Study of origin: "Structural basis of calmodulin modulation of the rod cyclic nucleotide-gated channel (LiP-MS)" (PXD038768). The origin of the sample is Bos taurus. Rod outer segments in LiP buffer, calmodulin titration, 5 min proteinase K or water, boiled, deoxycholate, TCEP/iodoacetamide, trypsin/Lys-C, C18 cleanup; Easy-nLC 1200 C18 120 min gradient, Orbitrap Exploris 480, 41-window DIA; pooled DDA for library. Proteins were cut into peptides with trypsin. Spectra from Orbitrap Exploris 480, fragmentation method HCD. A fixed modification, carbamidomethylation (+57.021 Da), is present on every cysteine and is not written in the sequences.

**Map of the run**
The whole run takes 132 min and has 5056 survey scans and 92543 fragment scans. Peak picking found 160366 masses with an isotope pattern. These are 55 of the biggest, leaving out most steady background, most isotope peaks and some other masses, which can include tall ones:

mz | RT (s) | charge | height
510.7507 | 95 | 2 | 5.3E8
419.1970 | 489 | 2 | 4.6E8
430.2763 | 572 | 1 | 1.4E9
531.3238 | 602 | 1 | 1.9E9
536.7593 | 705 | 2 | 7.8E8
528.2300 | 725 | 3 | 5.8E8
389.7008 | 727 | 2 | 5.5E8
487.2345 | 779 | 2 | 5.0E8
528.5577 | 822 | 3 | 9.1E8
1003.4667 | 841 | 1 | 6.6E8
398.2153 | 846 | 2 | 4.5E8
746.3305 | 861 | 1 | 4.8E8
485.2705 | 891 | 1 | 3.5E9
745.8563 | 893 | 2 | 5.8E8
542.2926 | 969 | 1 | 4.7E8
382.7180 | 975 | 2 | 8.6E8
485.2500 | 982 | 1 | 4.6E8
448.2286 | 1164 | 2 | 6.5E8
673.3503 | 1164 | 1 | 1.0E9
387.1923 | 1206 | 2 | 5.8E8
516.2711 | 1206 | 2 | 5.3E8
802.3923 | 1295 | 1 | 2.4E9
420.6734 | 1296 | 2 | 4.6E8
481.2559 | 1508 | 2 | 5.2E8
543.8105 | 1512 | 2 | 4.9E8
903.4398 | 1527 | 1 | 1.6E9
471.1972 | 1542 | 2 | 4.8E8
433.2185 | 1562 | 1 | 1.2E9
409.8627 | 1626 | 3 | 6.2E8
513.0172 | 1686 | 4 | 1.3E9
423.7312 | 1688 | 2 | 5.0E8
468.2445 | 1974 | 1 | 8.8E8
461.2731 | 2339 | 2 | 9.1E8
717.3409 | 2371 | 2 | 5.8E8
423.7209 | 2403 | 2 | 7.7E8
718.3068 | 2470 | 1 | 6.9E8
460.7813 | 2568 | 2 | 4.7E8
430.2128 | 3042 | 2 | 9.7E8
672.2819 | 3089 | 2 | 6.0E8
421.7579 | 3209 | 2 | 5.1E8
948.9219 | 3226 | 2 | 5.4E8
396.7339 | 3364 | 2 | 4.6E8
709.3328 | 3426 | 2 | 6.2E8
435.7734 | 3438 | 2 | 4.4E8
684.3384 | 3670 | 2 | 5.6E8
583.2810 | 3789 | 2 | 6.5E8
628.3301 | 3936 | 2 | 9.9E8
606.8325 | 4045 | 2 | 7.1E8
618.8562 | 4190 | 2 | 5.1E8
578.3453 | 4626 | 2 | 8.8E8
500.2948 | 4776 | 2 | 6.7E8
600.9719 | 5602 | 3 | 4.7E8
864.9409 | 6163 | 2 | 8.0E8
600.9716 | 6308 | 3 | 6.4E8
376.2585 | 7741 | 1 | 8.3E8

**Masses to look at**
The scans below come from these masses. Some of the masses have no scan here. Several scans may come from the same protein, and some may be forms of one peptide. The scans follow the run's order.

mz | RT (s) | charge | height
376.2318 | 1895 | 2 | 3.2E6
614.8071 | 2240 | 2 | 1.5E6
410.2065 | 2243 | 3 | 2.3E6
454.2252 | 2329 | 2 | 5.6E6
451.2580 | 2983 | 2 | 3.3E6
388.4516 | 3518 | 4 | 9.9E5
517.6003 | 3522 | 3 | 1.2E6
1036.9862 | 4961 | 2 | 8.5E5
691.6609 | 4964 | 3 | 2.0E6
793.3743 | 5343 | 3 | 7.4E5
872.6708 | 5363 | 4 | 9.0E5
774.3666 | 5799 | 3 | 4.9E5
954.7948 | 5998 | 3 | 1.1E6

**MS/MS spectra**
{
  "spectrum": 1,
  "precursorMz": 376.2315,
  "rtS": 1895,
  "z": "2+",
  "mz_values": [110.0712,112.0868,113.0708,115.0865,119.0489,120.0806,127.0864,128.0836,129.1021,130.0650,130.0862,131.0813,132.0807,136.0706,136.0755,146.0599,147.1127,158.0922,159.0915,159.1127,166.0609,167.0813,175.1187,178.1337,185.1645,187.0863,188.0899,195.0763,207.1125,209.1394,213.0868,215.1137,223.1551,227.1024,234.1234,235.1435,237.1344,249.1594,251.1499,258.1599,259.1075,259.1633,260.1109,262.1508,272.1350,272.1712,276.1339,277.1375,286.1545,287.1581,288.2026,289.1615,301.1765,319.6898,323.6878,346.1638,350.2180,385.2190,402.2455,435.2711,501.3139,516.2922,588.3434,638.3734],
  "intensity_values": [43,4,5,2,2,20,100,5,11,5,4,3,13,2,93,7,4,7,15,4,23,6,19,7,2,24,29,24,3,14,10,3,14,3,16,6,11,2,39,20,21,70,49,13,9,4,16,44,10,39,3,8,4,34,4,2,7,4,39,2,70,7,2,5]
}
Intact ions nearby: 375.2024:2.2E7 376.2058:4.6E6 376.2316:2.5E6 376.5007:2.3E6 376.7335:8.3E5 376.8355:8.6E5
First choice: VHILGGR
Confidence: 45%
Assignments:
  175.1187 y1 +R
  289.1615 y3 +GG
  402.2455 y4 +L
  237.1344 b2 +VH
  350.2180 b3 +I
  158.0922 y1-NH3
  215.1137 y2-NH3
  272.1350 y3-NH3
  385.2190 y4-NH3
  209.1394 a2
  110.0712 immonium H
  112.0868 immonium R-NH3

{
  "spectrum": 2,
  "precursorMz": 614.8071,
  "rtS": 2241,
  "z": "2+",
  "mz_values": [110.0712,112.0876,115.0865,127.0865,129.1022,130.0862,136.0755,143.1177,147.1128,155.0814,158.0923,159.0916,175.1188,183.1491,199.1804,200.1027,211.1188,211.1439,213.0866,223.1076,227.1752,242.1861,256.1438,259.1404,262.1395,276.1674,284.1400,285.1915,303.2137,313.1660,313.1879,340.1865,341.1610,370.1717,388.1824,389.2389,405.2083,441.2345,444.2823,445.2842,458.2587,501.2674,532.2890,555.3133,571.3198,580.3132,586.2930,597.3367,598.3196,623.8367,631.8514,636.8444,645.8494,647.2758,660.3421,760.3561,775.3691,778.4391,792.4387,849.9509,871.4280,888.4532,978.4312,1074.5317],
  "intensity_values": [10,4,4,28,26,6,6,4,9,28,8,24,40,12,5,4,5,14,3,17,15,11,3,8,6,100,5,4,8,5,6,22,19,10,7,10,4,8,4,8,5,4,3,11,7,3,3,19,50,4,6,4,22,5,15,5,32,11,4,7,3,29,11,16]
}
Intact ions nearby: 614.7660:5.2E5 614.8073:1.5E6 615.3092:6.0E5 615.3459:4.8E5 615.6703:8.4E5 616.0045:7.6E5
First choice: GPWLDQNDRK
Confidence: 99%
Assignments:
  147.1128 y1 +K
  303.2137 y2 +R
  532.2890 y4 +ND
  660.3421 y5 +Q
  775.3691 y6 +D
  888.4532 y7 +L
  1074.5317 y8 +W
  586.2930 y9++ +P
  155.0814 b2 +GP
  341.1610 b3 +W
  129.1022 y1-H2O
  130.0862 y1-NH3
  871.4280 y7-NH3
  127.0865 a2
  313.1660 a3
  112.0876 immonium R-NH3
  159.0916 immonium W

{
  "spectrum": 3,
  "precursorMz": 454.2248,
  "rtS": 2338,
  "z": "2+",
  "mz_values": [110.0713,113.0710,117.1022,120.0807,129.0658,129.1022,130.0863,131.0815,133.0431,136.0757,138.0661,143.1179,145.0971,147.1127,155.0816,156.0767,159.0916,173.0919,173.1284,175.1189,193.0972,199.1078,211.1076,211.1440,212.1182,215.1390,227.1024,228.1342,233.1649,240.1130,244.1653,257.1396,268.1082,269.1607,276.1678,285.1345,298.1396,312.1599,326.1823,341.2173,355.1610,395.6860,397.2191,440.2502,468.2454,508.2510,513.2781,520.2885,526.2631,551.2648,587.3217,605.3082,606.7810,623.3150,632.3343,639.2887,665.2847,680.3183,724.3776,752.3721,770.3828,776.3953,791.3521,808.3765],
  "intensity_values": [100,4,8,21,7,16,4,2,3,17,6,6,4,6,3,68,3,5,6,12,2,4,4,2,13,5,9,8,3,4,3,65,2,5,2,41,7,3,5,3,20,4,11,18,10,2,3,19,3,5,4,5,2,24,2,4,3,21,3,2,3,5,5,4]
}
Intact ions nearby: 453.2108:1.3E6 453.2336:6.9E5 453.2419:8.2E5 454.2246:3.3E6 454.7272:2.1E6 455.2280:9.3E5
First choice: HFPEAGIH
Confidence: 99%
Assignments:
  156.0767 y1 +H
  269.1607 y2 +I
  326.1823 y3 +G
  397.2191 y4 +A
  526.2631 y5 +E
  623.3150 y6 +P
  312.1599 y6++
  770.3828 y7 +F
  285.1345 b2 +HF
  639.2887 b6
  752.3721 b7 +I
  138.0661 y1-H2O
  508.2510 y5-H2O
  605.3082 y6-H2O
  257.1396 a2
  724.3776 a7
  129.0658 internal-AG
  199.1078 internal-PE-CO
  227.1024 internal-PE
  298.1396 internal-PEA
  355.1610 internal-PEAG
  468.2454 internal-PEAGI
  110.0713 immonium H
  120.0807 immonium F

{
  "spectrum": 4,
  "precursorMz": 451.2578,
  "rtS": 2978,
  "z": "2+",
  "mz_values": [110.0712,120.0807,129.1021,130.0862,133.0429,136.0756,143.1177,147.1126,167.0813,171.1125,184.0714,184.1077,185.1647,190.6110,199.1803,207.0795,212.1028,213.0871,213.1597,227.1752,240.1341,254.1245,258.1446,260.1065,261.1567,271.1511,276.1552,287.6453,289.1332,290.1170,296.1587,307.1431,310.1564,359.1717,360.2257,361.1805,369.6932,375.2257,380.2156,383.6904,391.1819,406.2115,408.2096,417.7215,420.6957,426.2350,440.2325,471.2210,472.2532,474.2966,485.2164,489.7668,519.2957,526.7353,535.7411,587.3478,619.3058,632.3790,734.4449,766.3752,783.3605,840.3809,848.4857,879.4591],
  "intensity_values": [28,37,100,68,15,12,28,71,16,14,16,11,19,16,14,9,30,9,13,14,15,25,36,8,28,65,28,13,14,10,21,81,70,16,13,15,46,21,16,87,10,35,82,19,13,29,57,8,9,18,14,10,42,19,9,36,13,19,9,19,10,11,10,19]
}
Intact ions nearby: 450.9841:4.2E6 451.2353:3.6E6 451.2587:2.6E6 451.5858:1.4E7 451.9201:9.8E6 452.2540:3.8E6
First choice: GSGLGGLVNK
Confidence: 75%
Assignments:
  147.1126 y1 +K
  261.1567 y2 +N
  360.2257 y3 +V
  587.3478 y6 +GGL
  129.1021 y1-H2O
  130.0862 y1-NH3
  184.0714 b3-H2O

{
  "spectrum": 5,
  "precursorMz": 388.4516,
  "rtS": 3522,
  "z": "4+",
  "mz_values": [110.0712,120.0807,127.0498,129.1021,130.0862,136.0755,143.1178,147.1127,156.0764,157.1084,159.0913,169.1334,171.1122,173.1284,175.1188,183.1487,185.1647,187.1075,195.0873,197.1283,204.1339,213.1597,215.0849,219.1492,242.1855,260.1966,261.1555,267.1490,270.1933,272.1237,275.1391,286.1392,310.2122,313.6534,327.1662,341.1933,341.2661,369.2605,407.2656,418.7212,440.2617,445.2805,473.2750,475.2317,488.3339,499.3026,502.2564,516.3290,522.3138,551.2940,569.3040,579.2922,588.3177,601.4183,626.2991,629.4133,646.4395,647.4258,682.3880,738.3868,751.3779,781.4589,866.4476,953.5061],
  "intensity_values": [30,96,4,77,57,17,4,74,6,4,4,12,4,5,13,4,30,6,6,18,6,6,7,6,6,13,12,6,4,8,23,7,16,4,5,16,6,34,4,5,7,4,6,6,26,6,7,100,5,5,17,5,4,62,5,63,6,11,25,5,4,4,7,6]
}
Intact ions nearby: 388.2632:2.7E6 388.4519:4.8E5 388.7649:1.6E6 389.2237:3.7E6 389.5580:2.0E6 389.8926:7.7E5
First choice: VFFPGHQESPLHR
Confidence: 99%
Assignments:
  175.1188 y1 +R
  522.3138 y4 +PLH
  738.3868 y6 +ES
  866.4476 y7 +Q
  502.2564 y8++ +H
  579.2922 y10++ +PG
  157.1084 y1-H2O
  219.1492 a2
  110.0712 immonium H
  120.0807 immonium F
Likely also present: VLGDVIEVHGK (3+), giving y1 147.1127, y2 204.1339, b2 213.1597, y3 341.1933, y4 440.2617, y5 569.3040, y6 682.3880, y7 781.4589, y9 953.5061

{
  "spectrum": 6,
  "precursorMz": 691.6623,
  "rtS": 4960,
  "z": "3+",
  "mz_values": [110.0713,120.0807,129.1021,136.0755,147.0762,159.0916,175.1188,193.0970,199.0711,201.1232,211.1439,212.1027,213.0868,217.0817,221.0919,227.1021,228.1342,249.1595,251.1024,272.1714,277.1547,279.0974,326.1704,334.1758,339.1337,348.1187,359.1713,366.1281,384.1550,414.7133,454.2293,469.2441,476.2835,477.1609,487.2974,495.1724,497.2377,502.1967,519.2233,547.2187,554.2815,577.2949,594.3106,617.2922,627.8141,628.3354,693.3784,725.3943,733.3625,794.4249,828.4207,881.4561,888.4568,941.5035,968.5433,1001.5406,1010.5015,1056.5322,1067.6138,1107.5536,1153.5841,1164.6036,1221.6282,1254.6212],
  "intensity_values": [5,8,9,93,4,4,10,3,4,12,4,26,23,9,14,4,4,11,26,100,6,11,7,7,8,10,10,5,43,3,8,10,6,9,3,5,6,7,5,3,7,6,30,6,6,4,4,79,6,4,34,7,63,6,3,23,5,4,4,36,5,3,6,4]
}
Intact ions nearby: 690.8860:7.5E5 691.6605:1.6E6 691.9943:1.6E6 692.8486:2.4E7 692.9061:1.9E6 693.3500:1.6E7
First choice: DYSEIPNFPESTVPGHAGR
Confidence: 99%
Assignments:
  175.1188 y1 +R
  594.3106 y6
  693.3784 y7 +V
  794.4249 y8 +T
  881.4561 y9 +S
  1010.5015 y10 +E
  1107.5536 y11 +P
  554.2815 y11++
  1254.6212 y12 +F
  627.8141 y12++
  733.3625 y14++ +PN
  279.0974 b2 +DY
  366.1281 b3 +S
  495.1724 b4 +E
  497.2377 y10-NH3++
  348.1187 b3-H2O
  477.1609 b4-H2O
  251.1024 a2
  359.1713 internal-PNF
  454.2293 internal-EIPN
  110.0713 immonium H
  120.0807 immonium F
  136.0755 immonium Y

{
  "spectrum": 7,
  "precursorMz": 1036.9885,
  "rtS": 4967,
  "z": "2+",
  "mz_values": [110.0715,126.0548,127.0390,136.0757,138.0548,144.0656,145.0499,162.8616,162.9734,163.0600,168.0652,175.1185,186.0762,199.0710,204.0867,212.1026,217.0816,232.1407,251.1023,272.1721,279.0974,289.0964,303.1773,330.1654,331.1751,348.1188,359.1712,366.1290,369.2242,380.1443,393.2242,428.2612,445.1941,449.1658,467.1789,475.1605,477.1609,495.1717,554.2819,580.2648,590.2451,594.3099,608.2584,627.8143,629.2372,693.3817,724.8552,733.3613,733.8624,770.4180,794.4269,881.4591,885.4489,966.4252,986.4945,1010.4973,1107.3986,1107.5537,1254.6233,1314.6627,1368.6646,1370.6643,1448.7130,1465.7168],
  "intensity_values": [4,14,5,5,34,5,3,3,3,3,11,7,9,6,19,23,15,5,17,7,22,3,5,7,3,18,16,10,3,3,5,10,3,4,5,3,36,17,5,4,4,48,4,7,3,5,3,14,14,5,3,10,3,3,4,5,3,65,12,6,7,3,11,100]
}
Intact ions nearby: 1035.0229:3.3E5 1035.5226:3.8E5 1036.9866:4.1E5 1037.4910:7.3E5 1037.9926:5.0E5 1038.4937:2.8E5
The same neutral mass as scan 6, at another charge and at about the same time. The peaks in common include scan 6's y8, y9, y10, y11, y11++, y12, y12++ and y14++.
First choice: DYSEIPNFPESTVPGHAGR
Confidence: 99%
Assignments:
  175.1185 y1 +R
  232.1407 y2 +G
  303.1773 y3 +A
  594.3099 y6 +PGH
  693.3817 y7 +V
  794.4269 y8 +T
  881.4591 y9 +S
  1010.4973 y10 +E
  1107.5537 y11 +P
  554.2819 y11++
  1254.6233 y12 +F
  627.8143 y12++
  1368.6646 y13 +N
  1465.7168 y14 +P
  733.3613 y14++
  279.0974 b2 +DY
  366.1290 b3 +S
  495.1717 b4 +E
  608.2584 b5 +I
  966.4252 b8 +PNF
  724.8552 y14-NH3++
  348.1188 b3-H2O
  477.1609 b4-H2O
  590.2451 b5-H2O
  251.1023 a2
  467.1789 a4
  580.2648 a5
  199.0710 internal-SE-H2O
  212.1026 internal-PN
  217.0816 internal-SE
  330.1654 internal-SEI
  359.1712 internal-PNF
  380.1443 internal-YSE
  110.0715 immonium H
  136.0757 immonium Y
  733.8624 y14++ iso1

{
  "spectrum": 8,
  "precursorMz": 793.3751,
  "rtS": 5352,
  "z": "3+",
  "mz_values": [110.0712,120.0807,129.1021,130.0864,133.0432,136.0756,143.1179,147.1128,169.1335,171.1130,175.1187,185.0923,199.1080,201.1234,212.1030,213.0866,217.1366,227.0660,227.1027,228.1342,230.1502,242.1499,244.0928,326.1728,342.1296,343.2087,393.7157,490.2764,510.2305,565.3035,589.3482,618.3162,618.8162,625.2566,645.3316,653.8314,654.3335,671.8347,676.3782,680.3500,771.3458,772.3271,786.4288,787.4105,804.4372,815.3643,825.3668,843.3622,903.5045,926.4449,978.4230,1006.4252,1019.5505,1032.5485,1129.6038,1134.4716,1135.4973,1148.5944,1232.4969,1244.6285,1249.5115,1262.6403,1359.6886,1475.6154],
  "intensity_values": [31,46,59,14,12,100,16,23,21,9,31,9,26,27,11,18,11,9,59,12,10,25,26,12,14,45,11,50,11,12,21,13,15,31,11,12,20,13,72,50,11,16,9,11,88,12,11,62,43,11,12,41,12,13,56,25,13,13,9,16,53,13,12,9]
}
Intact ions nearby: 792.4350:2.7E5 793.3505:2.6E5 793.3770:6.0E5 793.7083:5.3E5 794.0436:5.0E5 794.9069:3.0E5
First choice: GVSEHDFAYQDPEVQSVFPAR
Confidence: 99%
Assignments:
  175.1187 y1 +R
  343.2087 y3 +PA
  490.2764 y4 +F
  589.3482 y5 +V
  676.3782 y6 +S
  804.4372 y7 +Q
  903.5045 y8 +V
  1032.5485 y9 +E
  1129.6038 y10 +P
  565.3035 y10++
  1244.6285 y11 +D
  510.2305 b5
  625.2566 b6 +D
  772.3271 b7 +F
  843.3622 b8 +A
  1006.4252 b9 +Y
  1249.5115 b11 +QD
  1475.6154 b13 +PE
  786.4288 y7-H2O
  787.4105 y7-NH3
  393.7157 y7-H2O++
  1232.4969 b11-NH3
  129.1021 a2
  815.3643 a8
  185.0923 internal-DP-CO
  199.1080 internal-PE-CO
  213.0866 internal-DP
  227.1027 internal-PE
  228.1342 internal-VQ
  244.0928 internal-QD
  326.1728 internal-PEV
  342.1296 internal-DPE
  110.0712 immonium H
  120.0807 immonium F
  136.0756 immonium Y

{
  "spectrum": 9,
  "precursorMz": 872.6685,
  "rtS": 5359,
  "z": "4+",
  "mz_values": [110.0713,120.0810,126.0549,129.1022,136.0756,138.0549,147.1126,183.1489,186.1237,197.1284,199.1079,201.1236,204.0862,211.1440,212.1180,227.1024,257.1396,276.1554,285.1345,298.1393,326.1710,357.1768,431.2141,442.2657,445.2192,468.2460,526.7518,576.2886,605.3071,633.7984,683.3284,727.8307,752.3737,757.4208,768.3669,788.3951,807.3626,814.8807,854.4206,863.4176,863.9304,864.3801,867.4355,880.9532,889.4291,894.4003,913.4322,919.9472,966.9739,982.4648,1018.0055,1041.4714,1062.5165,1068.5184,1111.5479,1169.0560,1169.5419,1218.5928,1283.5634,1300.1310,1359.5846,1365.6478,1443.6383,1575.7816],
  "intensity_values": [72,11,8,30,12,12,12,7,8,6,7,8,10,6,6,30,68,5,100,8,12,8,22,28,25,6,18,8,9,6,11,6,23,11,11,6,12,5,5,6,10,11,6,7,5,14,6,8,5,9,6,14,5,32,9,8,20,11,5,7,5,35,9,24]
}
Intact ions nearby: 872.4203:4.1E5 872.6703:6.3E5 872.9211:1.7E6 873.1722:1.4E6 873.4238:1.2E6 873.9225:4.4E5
First choice: HFPEAGIHYVDSTTGDGKPLPVQFSGNCSLEK
Confidence: 99%
Assignments:
  147.1126 y1 +K
  276.1554 y2 +E
  807.3626 y7
  894.4003 y8 +S
  1041.4714 y9 +F
  1365.6478 y12 +PVQ
  683.3284 y12++
  1575.7816 y14 +PL
  788.3951 y14++
  880.9532 y16++ +GK
  966.9739 y18++ +GD
  1111.5479 y21++ +STT
  1169.0560 y22++ +D
  1218.5928 y23++ +V
  1300.1310 y24++ +Y
  1068.5184 y30+++
  285.1345 b2 +HF
  752.3737 b7
  889.4291 b8 +H
  445.2192 b8++
  526.7518 b9++ +Y
  576.2886 b10++ +V
  633.7984 b11++ +D
  727.8307 b13++ +ST
  864.3801 b16++ +TGD
  913.4322 b26+++
  129.1022 y1-H2O
  257.1396 a2
  183.1489 internal-PL-CO
  186.1237 internal-GK
  197.1284 internal-PV
  199.1079 internal-PE-CO
  201.1236 internal-SL
  211.1440 internal-PL
  227.1024 internal-PE
  298.1393 internal-PEA
  468.2460 internal-PEAGI
  605.3071 internal-PEAGIH
  110.0713 immonium H
  120.0810 immonium F
  136.0756 immonium Y

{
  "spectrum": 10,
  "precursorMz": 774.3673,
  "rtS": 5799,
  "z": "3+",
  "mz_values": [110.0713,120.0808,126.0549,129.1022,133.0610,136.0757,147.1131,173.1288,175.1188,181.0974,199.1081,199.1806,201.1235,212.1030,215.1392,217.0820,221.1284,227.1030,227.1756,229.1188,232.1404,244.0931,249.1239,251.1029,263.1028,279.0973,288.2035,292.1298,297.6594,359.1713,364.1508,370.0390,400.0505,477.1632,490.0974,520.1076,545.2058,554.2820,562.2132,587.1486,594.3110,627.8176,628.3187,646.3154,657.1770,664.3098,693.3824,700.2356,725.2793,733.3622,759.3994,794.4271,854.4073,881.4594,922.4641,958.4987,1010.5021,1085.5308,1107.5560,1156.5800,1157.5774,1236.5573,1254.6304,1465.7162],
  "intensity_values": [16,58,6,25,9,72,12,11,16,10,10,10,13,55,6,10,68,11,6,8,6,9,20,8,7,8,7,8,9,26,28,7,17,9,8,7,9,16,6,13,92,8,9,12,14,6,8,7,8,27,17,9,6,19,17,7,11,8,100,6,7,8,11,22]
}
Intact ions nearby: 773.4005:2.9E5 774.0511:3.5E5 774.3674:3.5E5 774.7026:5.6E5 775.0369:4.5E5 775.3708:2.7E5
Relative to scan 6, this peptide measures about 248.12 Da heavier. Shared peaks include scan 6's y8, y9, y10, y11, y11++, y12, y12++ and y14++.
First choice: TFDYSEIPNFPESTVPGHAGR
Confidence: 99%
Assignments:
  175.1188 y1 +R
  232.1404 y2 +G
  594.3110 y6
  297.6594 y6++
  693.3824 y7 +V
  794.4271 y8 +T
  881.4594 y9 +S
  1010.5021 y10 +E
  1107.5560 y11 +P
  554.2820 y11++
  1254.6304 y12 +F
  627.8176 y12++
  1465.7162 y14 +PN
  733.3622 y14++
  249.1239 b2 +TF
  364.1508 b3 +D
  725.2793 b6-H2O
  221.1284 a2
  173.1288 internal-TV-CO
  199.1081 internal-PE-CO
  201.1235 internal-TV
  212.1030 internal-PN
  217.0820 internal-SE
  227.1030 internal-PE
  251.1029 internal-YS
  263.1028 internal-FD
  279.0973 internal-DY
  359.1713 internal-PNF
  110.0713 immonium H
  120.0808 immonium F
  136.0757 immonium Y
  628.3187 y12++ iso1

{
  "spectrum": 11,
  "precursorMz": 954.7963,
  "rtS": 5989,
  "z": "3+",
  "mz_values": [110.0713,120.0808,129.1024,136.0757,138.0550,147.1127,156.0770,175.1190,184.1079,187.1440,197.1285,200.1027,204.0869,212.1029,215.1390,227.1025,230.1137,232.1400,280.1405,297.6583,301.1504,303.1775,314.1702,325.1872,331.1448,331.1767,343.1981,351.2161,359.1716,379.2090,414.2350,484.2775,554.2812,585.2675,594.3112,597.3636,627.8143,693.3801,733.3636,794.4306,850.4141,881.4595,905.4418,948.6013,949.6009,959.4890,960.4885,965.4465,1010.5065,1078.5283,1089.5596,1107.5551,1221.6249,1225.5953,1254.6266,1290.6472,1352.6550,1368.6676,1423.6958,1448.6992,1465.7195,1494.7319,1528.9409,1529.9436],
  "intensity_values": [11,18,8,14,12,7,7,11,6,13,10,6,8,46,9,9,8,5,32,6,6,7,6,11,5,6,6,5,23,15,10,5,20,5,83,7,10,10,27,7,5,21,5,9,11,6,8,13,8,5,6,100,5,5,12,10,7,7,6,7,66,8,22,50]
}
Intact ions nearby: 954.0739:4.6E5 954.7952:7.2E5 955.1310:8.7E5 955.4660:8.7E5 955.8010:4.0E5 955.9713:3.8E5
Against scan 10, the neutral mass is about 541.29 Da heavier. Shared peaks include that scan's y9, y10, y11, y11++, y12, y12++, y14 and y14++. Moved by the same mass: that scan's b3 to 905.4418 (b8 here).
First choice: LTQAQTFDYSEIPNFPESTVPGHAGR
Confidence: 99%
Assignments:
  175.1190 y1 +R
  232.1400 y2 +G
  303.1775 y3 +A
  594.3112 y6 +PGH
  297.6583 y6++
  693.3801 y7 +V
  794.4306 y8 +T
  881.4595 y9 +S
  1010.5065 y10 +E
  1107.5551 y11 +P
  554.2812 y11++
  1254.6266 y12 +F
  627.8143 y12++
  1368.6676 y13 +N
  1465.7195 y14 +P
  733.3636 y14++
  215.1390 b2 +LT
  343.1981 b3 +Q
  414.2350 b4 +A
  905.4418 b8
  1448.6992 y14-NH3
  197.1285 b2-H2O
  325.1872 b3-H2O
  187.1440 a2
  184.1079 internal-PN-CO
  200.1027 internal-QA
  212.1029 internal-PN
  227.1025 internal-PE
  230.1137 internal-TQ
  301.1504 internal-TQA
  359.1716 internal-PNF
  585.2675 internal-PNFPE
  110.0713 immonium H
  120.0808 immonium F
  136.0757 immonium Y

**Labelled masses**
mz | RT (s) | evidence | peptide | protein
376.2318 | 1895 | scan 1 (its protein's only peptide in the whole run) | VHILGGR (only a guess) | KLHL35, if the peptide is right (rests on one peptide)
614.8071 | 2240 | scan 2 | GPWLDQNDRK | a variant or close relative of NDUFA10
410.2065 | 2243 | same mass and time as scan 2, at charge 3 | GPWLDQNDRK | a variant or close relative of NDUFA10
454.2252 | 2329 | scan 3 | HFPEAGIH | NDUFA10
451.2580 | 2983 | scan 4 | GSGLGGLVNK (uncertain) | PNP, if the peptide is right
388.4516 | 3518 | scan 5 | VFFPGHQESPLHR | PLXNB1
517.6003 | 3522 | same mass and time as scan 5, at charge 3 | VFFPGHQESPLHR | PLXNB1
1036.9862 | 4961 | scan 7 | DYSEIPNFPESTVPGHAGR | PNP
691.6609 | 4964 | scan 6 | DYSEIPNFPESTVPGHAGR | PNP
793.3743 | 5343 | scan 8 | GVSEHDFAYQDPEVQSVFPAR | PLXNB1
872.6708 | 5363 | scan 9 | HFPEAGIHYVDSTTGDGKPLPVQFSGNCSLEK | NDUFA10
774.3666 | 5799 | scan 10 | TFDYSEIPNFPESTVPGHAGR | PNP
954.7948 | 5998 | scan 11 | LTQAQTFDYSEIPNFPESTVPGHAGR | PNP

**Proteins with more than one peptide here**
- Scans 2, 3 and 9: 3 peptides of NADH dehydrogenase [ubiquinone] 1 alpha subcomplex subunit 10, mitochondrial (NDUFA10, P34942) or of its close relatives.
- Scans 5 and 8: 2 peptides of Plexin B1 (PLXNB1, E1B7F6). These scans cover residues 1151-1171 and 1575-1587 of its 2139 residues.
- Scans 6, 7, 10 and 11: 3 peptides of Purine nucleoside phosphorylase (PNP, P55859). These scans cover residues 42-67 of its 289 residues. Scan 4 may belong here too.